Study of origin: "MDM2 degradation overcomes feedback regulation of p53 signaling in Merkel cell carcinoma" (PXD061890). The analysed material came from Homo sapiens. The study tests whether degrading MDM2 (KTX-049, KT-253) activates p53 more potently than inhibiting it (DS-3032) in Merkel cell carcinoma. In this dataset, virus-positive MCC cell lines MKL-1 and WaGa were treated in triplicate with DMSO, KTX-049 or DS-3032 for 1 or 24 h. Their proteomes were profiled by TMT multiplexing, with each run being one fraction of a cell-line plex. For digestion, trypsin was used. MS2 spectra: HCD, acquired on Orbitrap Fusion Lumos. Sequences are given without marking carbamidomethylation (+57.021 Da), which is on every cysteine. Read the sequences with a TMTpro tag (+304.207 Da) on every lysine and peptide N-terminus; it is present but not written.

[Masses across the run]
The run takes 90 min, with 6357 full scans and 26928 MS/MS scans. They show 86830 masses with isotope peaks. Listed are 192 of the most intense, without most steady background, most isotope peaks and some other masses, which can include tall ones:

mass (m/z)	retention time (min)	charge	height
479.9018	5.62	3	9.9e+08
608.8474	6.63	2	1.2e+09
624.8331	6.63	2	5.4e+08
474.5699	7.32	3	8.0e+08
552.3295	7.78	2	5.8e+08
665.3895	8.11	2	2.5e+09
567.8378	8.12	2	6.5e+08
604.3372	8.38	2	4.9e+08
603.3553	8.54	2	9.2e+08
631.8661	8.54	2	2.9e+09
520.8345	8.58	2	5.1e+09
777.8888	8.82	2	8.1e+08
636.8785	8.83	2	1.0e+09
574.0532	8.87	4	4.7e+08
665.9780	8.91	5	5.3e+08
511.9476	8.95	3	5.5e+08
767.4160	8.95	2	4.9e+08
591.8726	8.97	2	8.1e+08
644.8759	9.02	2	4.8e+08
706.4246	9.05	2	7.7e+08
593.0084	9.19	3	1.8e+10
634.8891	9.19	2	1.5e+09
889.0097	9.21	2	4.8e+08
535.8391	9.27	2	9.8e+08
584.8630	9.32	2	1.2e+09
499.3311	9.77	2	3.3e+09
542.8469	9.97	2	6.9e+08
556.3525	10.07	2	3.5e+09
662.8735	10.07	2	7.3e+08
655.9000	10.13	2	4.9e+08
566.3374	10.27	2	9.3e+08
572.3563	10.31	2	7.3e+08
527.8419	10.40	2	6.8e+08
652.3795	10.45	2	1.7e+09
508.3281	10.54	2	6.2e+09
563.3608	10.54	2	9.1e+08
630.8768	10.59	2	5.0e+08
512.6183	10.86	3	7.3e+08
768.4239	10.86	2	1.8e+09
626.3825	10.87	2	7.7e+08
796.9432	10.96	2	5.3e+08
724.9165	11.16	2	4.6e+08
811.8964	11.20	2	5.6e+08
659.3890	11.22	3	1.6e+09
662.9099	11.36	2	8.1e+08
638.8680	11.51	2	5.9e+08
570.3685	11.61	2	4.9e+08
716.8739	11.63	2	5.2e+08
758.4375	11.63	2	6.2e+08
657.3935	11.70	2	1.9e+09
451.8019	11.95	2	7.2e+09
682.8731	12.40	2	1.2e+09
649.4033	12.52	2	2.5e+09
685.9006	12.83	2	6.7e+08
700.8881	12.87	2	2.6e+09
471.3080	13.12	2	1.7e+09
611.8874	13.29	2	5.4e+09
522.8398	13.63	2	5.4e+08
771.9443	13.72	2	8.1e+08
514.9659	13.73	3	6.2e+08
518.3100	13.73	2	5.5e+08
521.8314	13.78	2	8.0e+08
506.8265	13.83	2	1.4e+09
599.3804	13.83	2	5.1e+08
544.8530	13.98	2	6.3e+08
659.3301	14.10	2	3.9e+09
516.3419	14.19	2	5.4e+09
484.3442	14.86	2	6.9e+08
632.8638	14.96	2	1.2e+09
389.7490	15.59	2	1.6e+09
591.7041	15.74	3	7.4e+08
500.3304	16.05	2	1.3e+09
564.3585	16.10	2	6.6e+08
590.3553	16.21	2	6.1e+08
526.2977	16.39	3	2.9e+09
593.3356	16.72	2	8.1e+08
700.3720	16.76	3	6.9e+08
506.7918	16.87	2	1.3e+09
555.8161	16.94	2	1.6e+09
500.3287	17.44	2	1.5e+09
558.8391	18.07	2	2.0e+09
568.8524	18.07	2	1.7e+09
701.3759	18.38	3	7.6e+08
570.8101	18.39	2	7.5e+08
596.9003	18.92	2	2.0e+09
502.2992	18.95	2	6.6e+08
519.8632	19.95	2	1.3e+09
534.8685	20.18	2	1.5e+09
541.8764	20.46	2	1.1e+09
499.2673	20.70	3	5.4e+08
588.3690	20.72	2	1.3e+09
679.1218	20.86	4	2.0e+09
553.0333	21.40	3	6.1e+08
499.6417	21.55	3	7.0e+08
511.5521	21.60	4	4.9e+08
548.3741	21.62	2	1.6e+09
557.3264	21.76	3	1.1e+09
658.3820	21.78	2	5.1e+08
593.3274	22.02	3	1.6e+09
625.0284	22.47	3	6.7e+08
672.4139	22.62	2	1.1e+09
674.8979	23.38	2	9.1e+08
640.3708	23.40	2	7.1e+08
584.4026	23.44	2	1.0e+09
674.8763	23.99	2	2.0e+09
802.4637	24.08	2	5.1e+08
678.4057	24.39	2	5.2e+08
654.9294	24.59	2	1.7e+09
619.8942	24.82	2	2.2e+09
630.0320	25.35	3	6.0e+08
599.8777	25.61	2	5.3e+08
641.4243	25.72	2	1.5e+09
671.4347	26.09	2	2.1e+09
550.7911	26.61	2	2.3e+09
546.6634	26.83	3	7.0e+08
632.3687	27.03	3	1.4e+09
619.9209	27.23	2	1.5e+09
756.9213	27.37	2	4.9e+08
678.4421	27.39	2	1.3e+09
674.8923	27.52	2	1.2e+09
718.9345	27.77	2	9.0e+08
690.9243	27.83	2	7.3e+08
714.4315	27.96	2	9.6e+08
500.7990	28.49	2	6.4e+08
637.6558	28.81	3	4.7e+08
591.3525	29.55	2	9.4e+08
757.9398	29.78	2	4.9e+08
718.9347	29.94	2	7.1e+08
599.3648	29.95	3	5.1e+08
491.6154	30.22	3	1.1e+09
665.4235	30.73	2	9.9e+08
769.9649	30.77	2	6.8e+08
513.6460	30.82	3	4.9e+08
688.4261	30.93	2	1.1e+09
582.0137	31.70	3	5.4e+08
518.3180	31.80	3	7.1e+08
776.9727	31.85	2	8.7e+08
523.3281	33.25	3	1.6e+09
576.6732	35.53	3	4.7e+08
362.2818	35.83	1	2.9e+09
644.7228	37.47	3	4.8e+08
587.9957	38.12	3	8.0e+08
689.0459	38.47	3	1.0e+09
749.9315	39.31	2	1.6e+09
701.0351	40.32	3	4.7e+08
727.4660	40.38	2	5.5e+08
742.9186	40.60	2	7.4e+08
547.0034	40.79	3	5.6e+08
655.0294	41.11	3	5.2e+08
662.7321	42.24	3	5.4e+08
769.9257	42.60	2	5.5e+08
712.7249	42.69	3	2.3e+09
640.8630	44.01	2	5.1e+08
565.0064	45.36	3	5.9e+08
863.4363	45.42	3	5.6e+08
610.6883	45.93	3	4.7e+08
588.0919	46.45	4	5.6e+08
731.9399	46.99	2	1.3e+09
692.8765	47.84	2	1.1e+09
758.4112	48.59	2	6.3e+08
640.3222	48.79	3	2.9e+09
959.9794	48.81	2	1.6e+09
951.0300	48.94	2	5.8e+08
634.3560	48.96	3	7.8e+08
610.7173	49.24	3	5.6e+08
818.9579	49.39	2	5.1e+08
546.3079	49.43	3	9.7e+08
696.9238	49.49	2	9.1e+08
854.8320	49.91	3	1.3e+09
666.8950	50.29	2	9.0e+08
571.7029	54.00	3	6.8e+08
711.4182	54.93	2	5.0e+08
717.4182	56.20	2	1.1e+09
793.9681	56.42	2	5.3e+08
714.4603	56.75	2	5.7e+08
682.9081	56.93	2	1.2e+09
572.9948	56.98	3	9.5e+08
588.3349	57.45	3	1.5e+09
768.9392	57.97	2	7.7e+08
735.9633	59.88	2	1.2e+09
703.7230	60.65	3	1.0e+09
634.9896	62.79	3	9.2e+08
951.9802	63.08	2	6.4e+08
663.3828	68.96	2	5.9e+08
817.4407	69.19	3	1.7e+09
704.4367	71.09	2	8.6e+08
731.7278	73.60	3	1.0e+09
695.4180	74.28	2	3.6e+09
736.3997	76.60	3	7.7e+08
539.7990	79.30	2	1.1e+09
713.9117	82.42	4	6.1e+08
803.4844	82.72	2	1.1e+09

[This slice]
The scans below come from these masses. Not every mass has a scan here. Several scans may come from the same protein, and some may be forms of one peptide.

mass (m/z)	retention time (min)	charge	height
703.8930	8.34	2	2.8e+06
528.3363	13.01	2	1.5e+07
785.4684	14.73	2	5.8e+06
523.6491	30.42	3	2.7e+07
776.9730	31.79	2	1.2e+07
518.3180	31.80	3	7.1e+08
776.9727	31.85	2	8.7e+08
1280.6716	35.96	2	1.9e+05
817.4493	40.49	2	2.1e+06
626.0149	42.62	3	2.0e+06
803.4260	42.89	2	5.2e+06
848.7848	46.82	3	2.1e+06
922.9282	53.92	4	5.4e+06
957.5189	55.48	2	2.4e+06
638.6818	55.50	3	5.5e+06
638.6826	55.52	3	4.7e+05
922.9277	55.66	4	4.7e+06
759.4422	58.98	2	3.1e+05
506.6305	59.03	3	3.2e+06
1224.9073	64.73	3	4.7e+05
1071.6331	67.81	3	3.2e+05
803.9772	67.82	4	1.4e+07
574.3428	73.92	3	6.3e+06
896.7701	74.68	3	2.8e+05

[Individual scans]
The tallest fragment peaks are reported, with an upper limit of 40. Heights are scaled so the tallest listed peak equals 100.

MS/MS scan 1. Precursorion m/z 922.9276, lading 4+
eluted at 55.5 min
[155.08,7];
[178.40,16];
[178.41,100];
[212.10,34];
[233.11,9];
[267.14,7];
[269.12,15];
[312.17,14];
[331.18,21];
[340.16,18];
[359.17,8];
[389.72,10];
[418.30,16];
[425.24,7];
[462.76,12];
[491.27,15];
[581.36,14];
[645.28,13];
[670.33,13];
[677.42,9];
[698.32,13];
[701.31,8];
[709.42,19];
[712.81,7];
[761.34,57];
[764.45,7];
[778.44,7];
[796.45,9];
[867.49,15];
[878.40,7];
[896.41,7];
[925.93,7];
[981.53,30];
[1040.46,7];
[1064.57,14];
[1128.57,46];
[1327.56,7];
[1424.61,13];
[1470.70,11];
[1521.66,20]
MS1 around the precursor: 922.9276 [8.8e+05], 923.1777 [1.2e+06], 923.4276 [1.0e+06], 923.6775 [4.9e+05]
Plausible peptides:
#1 LYQSAGGM[+15.9949]PGGMPGGFPGGGAPPSGGASSGPTIEEVD with a sodium ion in place of a proton (+21.982 Da); the site is not settled, probability 40%
From: Heat shock cognate 71 kDa protein (HSPA8, P11142), if the peptide is right
Explained peaks: y2 = 233.11, y14 = 1327.56, y15 = 1424.61, y16 = 1521.66, b1 = 418.30, b2 = 581.36, b3 = 709.42, b4 = 796.45, b5 = 867.49, b7 = 981.53, b8 = 1128.57, b12 = 1470.70, b4-18 = 778.44, b8-64 = 1064.57, PGG internal = 212.10, PGGG internal = 269.12, PGGGA internal = 340.16, PGGF internal = 359.17

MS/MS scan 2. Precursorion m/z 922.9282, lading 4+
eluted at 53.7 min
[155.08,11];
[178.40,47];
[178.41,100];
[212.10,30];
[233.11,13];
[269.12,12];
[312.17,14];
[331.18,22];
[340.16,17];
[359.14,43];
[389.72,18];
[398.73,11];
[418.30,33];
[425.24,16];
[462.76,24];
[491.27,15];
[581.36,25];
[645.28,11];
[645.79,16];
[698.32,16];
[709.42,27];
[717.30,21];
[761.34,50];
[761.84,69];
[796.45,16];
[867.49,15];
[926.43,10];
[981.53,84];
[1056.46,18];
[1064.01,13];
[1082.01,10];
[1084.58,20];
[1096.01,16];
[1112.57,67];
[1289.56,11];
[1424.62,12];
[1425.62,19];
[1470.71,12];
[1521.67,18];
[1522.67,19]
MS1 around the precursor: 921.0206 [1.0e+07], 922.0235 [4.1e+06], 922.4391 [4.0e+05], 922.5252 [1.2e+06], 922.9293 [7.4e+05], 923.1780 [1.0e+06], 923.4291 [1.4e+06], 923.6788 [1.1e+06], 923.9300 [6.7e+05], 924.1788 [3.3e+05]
Plausible peptides:
#1 LYQSAGGMPGGM[+15.9949]PGGFPGGGAPPSGGASSGPTIEEVD with a sodium ion in place of a proton (+21.982 Da); the site is not settled, probability 30%
#2 LYQSAGGMP[+15.9949]GGMPGGFPGGGAPPSGGASSGPTIEEVD, carrying a sodium ion in place of a proton (+21.982 Da) at an undetermined site, probability 10%
From: Heat shock cognate 71 kDa protein (HSPA8, P11142), if the peptide is right
Explained peaks, taking the likeliest candidate: y2 = 233.11, y15 = 1424.62, y16 = 1521.67, b1 = 418.30, b2 = 581.36, b3 = 709.42, b4 = 796.45, b5 = 867.49, b7 = 981.53, b8 = 1112.57, b12 = 1470.71, a8 = 1084.58, PGG internal = 212.10, PGGG internal = 269.12, PGGGA internal = 340.16, PGGM[+15.9949] internal = 359.14, y15 M+1 = 1425.62, y16 M+1 = 1522.67

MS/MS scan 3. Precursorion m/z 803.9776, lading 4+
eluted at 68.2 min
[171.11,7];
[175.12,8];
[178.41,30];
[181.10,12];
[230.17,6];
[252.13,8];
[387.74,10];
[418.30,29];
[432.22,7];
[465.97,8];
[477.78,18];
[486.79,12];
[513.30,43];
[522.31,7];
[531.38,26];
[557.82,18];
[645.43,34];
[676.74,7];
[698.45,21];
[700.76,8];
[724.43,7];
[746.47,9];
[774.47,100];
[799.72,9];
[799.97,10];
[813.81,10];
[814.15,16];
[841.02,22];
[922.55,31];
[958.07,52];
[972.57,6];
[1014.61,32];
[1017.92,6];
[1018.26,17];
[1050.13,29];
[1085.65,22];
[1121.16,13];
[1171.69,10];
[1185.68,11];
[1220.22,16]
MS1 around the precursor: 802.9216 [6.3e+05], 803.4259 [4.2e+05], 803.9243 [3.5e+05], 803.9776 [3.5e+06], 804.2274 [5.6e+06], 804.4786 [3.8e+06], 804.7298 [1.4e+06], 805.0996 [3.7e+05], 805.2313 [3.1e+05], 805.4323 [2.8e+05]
Plausible peptides:
#1 IINEPTAAAIAYGLDKKVGAER, probability 99%
From: Heat shock cognate 71 kDa protein (HSPA8, P11142)
Explained peaks: y1 = 175.12, y4 = 432.22, y7^2 = 698.45, y7^3 = 465.97, y10^2 = 841.02, y11^2 = 922.55, y12^2 = 958.07, y13^2 = 1014.61, y13^3 = 676.74, y14^2 = 1050.13, y15^2 = 1085.65, y16^2 = 1121.16, y17^2 = 1171.69, y18^2 = 1220.22, y18^3 = 813.81, b1 = 418.30, b2 = 531.38, b3 = 645.43, b4 = 774.47, b6 = 972.57, b9 = 1185.68, a4 = 746.47, precursor-17^4 = 799.72, GL internal = 171.11, precursor-17^4 M+1 = 799.97, y18^3 M+1 = 814.15

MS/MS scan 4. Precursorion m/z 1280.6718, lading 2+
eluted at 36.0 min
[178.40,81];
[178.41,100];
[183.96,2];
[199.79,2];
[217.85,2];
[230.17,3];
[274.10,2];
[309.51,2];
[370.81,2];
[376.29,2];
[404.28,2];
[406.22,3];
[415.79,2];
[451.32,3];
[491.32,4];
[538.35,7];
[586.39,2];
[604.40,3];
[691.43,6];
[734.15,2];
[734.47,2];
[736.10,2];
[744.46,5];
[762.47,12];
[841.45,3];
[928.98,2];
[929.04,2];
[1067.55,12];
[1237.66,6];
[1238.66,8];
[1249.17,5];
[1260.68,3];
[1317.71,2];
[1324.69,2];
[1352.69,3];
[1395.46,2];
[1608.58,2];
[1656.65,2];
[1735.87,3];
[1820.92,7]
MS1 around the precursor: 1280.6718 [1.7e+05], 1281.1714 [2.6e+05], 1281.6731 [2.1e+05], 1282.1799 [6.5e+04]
Plausible peptides:
#1 VSLSAPM[+15.9949]TTN[+0.9840]GLPESTDSK, probability 90%
From: Serine/threonine-protein phosphatase 4 regulatory subunit 2 (PPP4R2, Q9NY27)
Explained peaks: y1 = 451.32, y2 = 538.35, y5 = 841.45, y7 = 1067.55, y9 = 1237.66, y10 = 1352.69, b1 = 404.28, b2 = 491.32, b3 = 604.40, b4 = 691.43, b5 = 762.47, b3-18 = 586.39, b5-18 = 744.46, a1 = 376.29, a5 = 734.47, TN[+0.9840]G internal = 274.10, y9 M+1 = 1238.66

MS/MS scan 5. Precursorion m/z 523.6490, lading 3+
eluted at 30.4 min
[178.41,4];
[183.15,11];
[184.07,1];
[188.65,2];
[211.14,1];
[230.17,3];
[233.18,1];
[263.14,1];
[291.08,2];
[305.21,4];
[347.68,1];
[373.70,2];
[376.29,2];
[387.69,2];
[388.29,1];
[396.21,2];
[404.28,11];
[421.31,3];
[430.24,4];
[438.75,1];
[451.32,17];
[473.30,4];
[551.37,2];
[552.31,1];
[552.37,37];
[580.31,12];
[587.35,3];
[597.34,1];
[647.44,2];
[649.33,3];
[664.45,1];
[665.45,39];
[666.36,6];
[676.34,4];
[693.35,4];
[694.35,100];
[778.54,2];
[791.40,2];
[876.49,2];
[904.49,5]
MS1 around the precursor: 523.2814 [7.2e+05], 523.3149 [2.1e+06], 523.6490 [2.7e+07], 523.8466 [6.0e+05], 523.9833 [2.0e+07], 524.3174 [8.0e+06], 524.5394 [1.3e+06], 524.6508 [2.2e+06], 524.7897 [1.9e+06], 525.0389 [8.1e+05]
Plausible peptides: unidentified

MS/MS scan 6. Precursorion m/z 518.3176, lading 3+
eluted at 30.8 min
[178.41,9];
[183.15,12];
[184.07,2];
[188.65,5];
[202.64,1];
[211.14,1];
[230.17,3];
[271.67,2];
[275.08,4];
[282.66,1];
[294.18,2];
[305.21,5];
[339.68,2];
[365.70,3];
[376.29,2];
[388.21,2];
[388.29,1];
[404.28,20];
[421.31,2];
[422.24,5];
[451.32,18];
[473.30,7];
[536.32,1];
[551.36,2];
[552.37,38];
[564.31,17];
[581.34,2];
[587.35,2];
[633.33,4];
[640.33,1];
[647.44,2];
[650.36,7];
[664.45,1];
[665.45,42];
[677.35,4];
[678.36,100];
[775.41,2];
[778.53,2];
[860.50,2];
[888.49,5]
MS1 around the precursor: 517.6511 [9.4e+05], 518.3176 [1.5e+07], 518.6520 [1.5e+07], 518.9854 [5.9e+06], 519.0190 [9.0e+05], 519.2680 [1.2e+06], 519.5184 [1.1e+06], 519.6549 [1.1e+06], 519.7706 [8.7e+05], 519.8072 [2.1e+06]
Plausible peptides:
#1 VCNPIITK, probability 99%
From: Heat shock cognate 71 kDa protein (HSPA8, P11142)
Explained peaks: y1 = 451.32, y2 = 552.37, y3 = 665.45, y4 = 778.53, b1 = 404.28, b2 = 564.31, b3 = 678.36, b4 = 775.41, b5 = 888.49, y3-18 = 647.44, a1 = 376.29, a2 = 536.32, a3 = 650.36, a5 = 860.50, PI-28 internal = 183.15, PI internal = 211.14, CN internal = 275.08, intact tag = 305.21

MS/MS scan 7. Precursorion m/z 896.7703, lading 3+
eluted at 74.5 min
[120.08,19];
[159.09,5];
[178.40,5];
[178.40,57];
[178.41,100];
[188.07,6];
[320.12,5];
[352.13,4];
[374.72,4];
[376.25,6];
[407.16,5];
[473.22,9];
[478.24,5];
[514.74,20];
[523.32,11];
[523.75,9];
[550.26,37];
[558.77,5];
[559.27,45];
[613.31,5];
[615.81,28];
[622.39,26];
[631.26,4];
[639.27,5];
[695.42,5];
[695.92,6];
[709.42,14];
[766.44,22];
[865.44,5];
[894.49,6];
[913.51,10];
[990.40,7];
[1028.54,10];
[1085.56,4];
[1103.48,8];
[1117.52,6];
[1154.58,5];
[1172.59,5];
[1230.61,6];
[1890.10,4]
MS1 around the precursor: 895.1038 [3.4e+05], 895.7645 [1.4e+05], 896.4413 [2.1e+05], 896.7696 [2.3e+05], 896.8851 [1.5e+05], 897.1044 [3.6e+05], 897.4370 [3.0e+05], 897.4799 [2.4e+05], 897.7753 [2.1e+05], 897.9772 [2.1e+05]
Plausible peptides:
#1 AFVSGFDGSAGTAIITEEHAAM[+15.9949]W, probability 99%
From: Xaa-Pro aminopeptidase 1 (XPNPEP1, Q9NQW7)
Explained peaks: y2 = 352.13, y5 = 631.26, y8 = 990.40, y9 = 1103.48, b1 = 376.25, b2 = 523.32, b3 = 622.39, b4 = 709.42, b5 = 766.44, b6 = 913.51, b7 = 1028.54, b8 = 1085.56, b9 = 1172.59, b9-18 = 1154.58, GFD internal = 320.12, SGFD internal = 407.16, ITEE internal = 473.22, imm(F) = 120.08, imm(W) = 159.09

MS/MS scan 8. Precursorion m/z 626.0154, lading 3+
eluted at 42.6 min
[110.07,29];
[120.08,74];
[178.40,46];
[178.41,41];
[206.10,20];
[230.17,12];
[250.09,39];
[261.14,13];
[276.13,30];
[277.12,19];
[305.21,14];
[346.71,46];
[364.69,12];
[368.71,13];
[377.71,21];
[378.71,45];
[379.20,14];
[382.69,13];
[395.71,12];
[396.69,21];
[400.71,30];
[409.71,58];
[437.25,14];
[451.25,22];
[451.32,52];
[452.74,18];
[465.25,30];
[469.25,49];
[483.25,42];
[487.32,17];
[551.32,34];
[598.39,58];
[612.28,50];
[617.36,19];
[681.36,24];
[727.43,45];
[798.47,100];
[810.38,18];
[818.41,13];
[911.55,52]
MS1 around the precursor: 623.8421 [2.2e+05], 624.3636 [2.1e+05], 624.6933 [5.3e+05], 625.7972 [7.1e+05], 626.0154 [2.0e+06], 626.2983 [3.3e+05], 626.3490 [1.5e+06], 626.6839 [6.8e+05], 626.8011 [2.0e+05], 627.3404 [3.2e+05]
Plausible peptides:
#1 M[+15.9949]VNH[+15.9949]FIAEFK, probability 35%
From: Heat shock cognate 71 kDa protein (HSPA8, P11142), if the peptide is right
Explained peaks: y1 = 451.32, y2 = 598.39, y3 = 727.43, y4 = 798.47, y5 = 911.55, b2 = 551.32, b4 = 818.41, b4^2 = 409.71, b5^2 = 483.25, b2-64 = 487.32, b4-18^2 = 400.71, EF internal = 277.12, imm(H) = 110.07, imm(F) = 120.08, intact tag = 305.21

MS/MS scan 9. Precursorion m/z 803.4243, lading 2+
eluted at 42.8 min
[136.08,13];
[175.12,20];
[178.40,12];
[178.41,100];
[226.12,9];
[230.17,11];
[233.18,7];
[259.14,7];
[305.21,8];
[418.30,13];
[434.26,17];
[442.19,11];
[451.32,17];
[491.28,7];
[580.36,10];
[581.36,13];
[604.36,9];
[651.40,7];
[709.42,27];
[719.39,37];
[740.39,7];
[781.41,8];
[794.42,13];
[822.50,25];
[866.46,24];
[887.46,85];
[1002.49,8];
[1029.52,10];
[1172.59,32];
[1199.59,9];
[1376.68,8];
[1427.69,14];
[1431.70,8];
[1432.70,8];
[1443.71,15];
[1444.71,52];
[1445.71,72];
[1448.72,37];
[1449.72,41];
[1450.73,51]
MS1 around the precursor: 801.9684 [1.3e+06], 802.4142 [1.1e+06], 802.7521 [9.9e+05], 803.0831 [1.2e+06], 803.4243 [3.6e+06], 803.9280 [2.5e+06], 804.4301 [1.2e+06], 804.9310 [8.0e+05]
Plausible peptides:
#1 EGIDFYTSITR, probability 99%
From: Heat shock cognate 71 kDa protein (HSPA8, P11142) (or a close relative)
Explained peaks: y1 = 175.12, y6 = 740.39, y7 = 887.46, y8 = 1002.49, y10 = 1172.59, b1 = 434.26, b2 = 491.28, b3 = 604.36, b4 = 719.39, b5 = 866.46, b6 = 1029.52, y2-17 = 259.14, b8-18 = 1199.59, precursor-18^2 = 794.42, imm(Y) = 136.08, intact tag = 305.21

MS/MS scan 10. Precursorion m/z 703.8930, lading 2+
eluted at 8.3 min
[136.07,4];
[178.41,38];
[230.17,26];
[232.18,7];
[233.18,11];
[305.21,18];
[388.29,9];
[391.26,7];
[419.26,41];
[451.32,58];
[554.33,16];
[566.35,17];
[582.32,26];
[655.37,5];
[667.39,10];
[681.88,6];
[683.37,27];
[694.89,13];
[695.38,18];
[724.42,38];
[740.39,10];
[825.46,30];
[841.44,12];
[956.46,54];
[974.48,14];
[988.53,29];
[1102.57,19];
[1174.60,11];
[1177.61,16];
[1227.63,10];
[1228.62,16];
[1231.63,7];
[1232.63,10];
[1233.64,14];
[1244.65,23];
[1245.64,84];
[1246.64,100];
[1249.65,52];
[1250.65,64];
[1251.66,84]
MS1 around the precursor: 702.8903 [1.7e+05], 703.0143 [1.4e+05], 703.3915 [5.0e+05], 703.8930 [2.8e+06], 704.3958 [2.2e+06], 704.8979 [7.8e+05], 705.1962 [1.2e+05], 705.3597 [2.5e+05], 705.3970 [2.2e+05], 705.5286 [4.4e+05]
Plausible peptides:
#1 NYTGTDK, probability 99%
From: Serine/threonine-protein phosphatase 4 regulatory subunit 2 (PPP4R2, Q9NY27)
Explained peaks: y1 = 451.32, y2 = 566.35, y3 = 667.39, y4 = 724.42, y5 = 825.46, y6 = 988.53, b1 = 419.26, b2 = 582.32, b3 = 683.37, b4 = 740.39, b5 = 841.44, b6 = 956.46, a1 = 391.26, a2 = 554.33, a3 = 655.37, precursor-18^2 = 694.89, precursor-17^2 = 695.38, intact tag = 305.21

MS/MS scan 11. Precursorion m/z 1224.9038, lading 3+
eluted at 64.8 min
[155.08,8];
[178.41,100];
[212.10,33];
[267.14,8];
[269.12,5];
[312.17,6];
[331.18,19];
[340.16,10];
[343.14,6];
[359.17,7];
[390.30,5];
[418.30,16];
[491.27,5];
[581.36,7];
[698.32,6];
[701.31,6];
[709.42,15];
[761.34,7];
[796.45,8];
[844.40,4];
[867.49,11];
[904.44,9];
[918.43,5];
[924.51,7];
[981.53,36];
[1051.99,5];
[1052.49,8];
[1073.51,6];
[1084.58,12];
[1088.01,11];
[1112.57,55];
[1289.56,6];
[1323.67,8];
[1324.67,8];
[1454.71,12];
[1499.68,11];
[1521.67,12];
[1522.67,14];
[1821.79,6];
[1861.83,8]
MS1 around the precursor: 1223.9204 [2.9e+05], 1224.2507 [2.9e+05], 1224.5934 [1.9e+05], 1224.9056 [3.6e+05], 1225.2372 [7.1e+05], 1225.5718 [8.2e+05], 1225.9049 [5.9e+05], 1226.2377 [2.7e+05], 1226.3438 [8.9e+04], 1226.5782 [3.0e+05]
Plausible peptides:
#1 LYQSAGGMPGGMPGGFPGGGAPPSGGASSGPTIEEVD, carrying a sodium ion in place of a proton (+21.982 Da) at an undetermined site, probability 40%
From: Heat shock cognate 71 kDa protein (HSPA8, P11142), if the peptide is right
Explained peaks: y16 = 1521.67, b1 = 418.30, b2 = 581.36, b3 = 709.42, b4 = 796.45, b5 = 867.49, b6 = 924.51, b7 = 981.53, b8 = 1112.57, b11 = 1323.67, b12 = 1454.71, a1 = 390.30, a8 = 1084.58, PGG internal = 212.10, PGGG internal = 269.12, PGGGA internal = 340.16, GGMP internal = 343.14, PGGF internal = 359.17, b11 M+1 = 1324.67, y16 M+1 = 1522.67

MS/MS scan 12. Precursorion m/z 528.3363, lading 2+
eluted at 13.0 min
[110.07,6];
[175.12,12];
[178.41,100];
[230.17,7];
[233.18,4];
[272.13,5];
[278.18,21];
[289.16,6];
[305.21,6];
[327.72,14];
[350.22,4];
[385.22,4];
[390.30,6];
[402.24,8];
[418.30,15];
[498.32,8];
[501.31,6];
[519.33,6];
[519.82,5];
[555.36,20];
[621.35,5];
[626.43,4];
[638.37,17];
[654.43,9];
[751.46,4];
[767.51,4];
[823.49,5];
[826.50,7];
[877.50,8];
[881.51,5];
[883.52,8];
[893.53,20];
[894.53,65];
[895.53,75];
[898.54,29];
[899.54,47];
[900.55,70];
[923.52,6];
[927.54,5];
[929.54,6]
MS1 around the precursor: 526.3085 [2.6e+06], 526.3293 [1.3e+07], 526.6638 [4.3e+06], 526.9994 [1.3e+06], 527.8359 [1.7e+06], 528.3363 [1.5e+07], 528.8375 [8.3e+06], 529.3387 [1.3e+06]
Plausible peptides:
#1 IHVLGGR, probability 90%
#2 LHVLGGR, probability 5%
From: Adenosine 5'-monophosphoramidase HINT2 (HINT2, Q9BX68) (or a close relative)
Explained peaks, taking the likeliest candidate: y1 = 175.12, y3 = 289.16, y4 = 402.24, y5 = 501.31, y6 = 638.37, b1 = 418.30, b2 = 555.36, b3 = 654.43, b4 = 767.51, y3-17 = 272.13, y4-17 = 385.22, y6-17 = 621.35, a1 = 390.30, a3 = 626.43, precursor-18^2 = 519.33, precursor-17^2 = 519.82, HVL internal = 350.22, imm(H) = 110.07, intact tag = 305.21

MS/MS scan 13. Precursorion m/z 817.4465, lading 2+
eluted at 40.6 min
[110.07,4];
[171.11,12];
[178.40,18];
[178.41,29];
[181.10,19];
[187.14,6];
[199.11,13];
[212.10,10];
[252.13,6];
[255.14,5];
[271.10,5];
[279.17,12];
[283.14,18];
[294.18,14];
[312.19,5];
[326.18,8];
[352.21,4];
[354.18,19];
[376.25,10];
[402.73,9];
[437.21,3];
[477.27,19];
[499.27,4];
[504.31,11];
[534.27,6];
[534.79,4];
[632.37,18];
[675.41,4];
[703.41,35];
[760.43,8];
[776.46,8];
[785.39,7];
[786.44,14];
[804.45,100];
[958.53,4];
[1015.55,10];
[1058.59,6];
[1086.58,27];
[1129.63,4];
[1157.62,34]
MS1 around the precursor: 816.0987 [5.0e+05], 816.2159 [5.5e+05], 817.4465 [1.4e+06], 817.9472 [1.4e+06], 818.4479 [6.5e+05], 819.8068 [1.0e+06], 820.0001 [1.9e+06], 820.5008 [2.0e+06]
Plausible peptides:
#1 AQQATPGGAAPTIF, probability 99%
From: Adenosine 5'-monophosphoramidase HINT2 (HINT2, Q9BX68)
Explained peaks: y2 = 279.17, y4 = 477.27, b1 = 376.25, b2 = 504.31, b3 = 632.37, b4 = 703.41, b5 = 804.45, b7 = 958.53, b8 = 1015.55, b9 = 1086.58, b10 = 1157.62, b5-18 = 786.44, a4 = 675.41, a5 = 776.46, a9 = 1058.59, a10 = 1129.63, TP-28 internal = 171.11, TP-18 internal = 181.10, TP internal = 199.11, PGG internal = 212.10, PGGA internal = 283.14, PTI-18 internal = 294.18, PTI internal = 312.19, PGGAA internal = 354.18

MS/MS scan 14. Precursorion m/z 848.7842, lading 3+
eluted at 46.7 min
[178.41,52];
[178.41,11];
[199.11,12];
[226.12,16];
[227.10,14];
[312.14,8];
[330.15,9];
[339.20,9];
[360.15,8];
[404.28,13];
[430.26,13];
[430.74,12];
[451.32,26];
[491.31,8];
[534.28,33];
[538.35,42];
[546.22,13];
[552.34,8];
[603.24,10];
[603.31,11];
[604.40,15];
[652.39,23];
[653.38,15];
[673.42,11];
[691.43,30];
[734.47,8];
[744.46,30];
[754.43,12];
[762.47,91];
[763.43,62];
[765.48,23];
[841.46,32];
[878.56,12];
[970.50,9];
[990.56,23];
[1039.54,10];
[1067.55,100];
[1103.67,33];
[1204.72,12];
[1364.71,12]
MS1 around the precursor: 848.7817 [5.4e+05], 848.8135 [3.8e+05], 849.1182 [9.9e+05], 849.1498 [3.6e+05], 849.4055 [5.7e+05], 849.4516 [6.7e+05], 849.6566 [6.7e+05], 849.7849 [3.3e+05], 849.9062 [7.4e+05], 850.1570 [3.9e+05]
Relative to scan 4, the neutral mass is about 16.00 Da lighter. Shared peaks include scan 4's b2, b3, b4, b5, y1, y2, y5 and y7.
Plausible peptides:
#1 VSLSAPMTTN[+0.9840]GLPESTDSK, probability 95%
From: Serine/threonine-protein phosphatase 4 regulatory subunit 2 (PPP4R2, Q9NY27)
Explained peaks: y1 = 451.32, y2 = 538.35, y3 = 653.38, y4 = 754.43, y5 = 841.46, y6 = 970.50, y7 = 1067.55, y7^2 = 534.28, b1 = 404.28, b2 = 491.31, b3 = 604.40, b4 = 691.43, b5 = 762.47, b7 = 990.56, b11 = 1364.71, b4-18 = 673.42, b5-18 = 744.46, a5 = 734.47, PE-28 internal = 199.11, PE internal = 227.10, PMT-18 internal = 312.14, PMT internal = 330.15, PMTTN[+0.9840] internal = 546.22, PMTTN[+0.9840]G internal = 603.24

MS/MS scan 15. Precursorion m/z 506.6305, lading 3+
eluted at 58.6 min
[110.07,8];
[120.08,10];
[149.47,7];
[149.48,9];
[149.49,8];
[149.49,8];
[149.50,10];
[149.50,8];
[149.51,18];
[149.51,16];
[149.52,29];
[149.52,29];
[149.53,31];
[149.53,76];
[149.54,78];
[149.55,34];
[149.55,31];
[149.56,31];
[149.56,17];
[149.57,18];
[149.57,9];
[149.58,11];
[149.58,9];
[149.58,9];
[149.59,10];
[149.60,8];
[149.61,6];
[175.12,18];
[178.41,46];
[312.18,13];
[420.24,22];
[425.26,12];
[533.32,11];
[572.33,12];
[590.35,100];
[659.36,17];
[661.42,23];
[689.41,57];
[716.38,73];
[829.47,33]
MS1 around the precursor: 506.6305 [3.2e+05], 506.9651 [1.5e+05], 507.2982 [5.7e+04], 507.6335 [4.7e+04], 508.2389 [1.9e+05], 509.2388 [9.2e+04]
Plausible peptides:
#1 DLGVLGSFIHR, probability 99%
From: Vacuolar protein sorting-associated protein 33A (VPS33A, Q96AX1)
Explained peaks: y1 = 175.12, y2 = 312.18, y3 = 425.26, y4 = 572.33, y5 = 659.36, y6 = 716.38, y7 = 829.47, b1 = 420.24, b2 = 533.32, b3 = 590.35, b4 = 689.41, a4 = 661.42, imm(H) = 110.07, imm(F) = 120.08

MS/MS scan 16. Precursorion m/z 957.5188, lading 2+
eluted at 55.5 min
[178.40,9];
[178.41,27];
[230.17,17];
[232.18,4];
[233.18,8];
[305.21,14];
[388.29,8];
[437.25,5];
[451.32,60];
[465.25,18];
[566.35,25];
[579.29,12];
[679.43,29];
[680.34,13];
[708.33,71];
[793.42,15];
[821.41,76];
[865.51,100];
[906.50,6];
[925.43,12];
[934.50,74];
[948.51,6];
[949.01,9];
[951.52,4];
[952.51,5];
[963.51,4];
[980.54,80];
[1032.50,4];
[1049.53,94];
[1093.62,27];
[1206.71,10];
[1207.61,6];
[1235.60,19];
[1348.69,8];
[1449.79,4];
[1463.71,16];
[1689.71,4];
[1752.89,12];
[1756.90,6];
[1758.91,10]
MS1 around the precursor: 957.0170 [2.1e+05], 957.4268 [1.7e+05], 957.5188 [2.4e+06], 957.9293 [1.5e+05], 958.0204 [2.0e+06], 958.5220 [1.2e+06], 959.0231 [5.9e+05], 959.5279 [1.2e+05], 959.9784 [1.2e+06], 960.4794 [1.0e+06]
Plausible peptides:
#1 CNEIIN[+0.9840]WLDK, probability 99%
From: Heat shock cognate 71 kDa protein (HSPA8, P11142)
Explained peaks: y1 = 451.32, y2 = 566.35, y3 = 679.43, y4 = 865.51, y5 = 980.54, y6 = 1093.62, y7 = 1206.71, y9 = 1449.79, b1 = 465.25, b2 = 579.29, b3 = 708.33, b4 = 821.41, b5 = 934.50, b6 = 1049.53, b7 = 1235.60, b8 = 1348.69, b9 = 1463.71, y5-17 = 963.51, b6-17 = 1032.50, a1 = 437.25, a3 = 680.34, a4 = 793.42, a5 = 906.50, a7 = 1207.61, precursor-18^2 = 948.51, precursor-17^2 = 949.01, intact tag = 305.21

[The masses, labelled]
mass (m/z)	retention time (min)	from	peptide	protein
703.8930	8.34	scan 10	NYTGTDK	PPP4R2
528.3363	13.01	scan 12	IHVLGGR	HINT2 (or a close relative)
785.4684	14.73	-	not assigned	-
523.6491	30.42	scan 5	not assigned	-
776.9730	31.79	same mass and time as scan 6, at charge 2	VCNPIITK	HSPA8
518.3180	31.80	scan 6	VCNPIITK	HSPA8
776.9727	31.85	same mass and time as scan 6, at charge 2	VCNPIITK	HSPA8
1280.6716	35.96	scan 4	VSLSAPM[+15.9949]TTN[+0.9840]GLPESTDSK	PPP4R2
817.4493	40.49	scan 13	AQQATPGGAAPTIF	HINT2
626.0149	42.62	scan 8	M[+15.9949]VNH[+15.9949]FIAEFK (only a guess)	HSPA8, if the peptide is right
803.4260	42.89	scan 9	EGIDFYTSITR	HSPA8 (or a close relative)
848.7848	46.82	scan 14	VSLSAPMTTN[+0.9840]GLPESTDSK	PPP4R2
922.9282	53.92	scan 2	LYQSAGGMPGGM[+15.9949]PGGFPGGGAPPSGGASSGPTIEEVD + a sodium ion in place of a proton (+21.982 Da) (site open) (only a guess)	HSPA8, if the peptide is right
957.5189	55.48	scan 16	CNEIIN[+0.9840]WLDK	HSPA8
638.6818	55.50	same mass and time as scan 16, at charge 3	CNEIIN[+0.9840]WLDK	HSPA8
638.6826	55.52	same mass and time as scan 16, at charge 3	CNEIIN[+0.9840]WLDK	HSPA8
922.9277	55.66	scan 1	LYQSAGGM[+15.9949]PGGMPGGFPGGGAPPSGGASSGPTIEEVD, carrying a sodium ion in place of a proton (+21.982 Da) at an undetermined site (only a guess)	HSPA8, if the peptide is right
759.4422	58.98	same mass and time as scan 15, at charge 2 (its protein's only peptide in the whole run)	DLGVLGSFIHR	VPS33A (rests on one peptide)
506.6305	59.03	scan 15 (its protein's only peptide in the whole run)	DLGVLGSFIHR	VPS33A (rests on one peptide)
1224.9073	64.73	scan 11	LYQSAGGMPGGMPGGFPGGGAPPSGGASSGPTIEEVD + a sodium ion in place of a proton (+21.982 Da) (site open) (only a guess)	HSPA8, if the peptide is right
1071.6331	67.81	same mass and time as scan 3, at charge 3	IINEPTAAAIAYGLDKKVGAER	HSPA8
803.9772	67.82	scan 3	IINEPTAAAIAYGLDKKVGAER	HSPA8
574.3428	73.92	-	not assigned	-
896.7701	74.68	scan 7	AFVSGFDGSAGTAIITEEHAAM[+15.9949]W	XPNPEP1

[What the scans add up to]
- Scans 3, 6, 9 and 16: 4 peptides of Heat shock cognate 71 kDa protein (HSPA8, P11142). These scans cover residues 172-193, 289-299, 574-583 and 602-609 of its 646 residues. 1 of the peptides could also come from a close relative. Scans 1, 2, 8 and 11 may belong here too.
- Scans 4, 10 and 14: 2 peptides of Serine/threonine-protein phosphatase 4 regulatory subunit 2 (PPP4R2, Q9NY27). These scans cover residues 114-120 and 182-200 of its 417 residues.
- Scans 12 and 13: 2 peptides of Adenosine 5'-monophosphoramidase HINT2 (HINT2, Q9BX68). These scans cover residues 43-56 and 150-156 of its 163 residues. 1 of the peptides could also come from a close relative.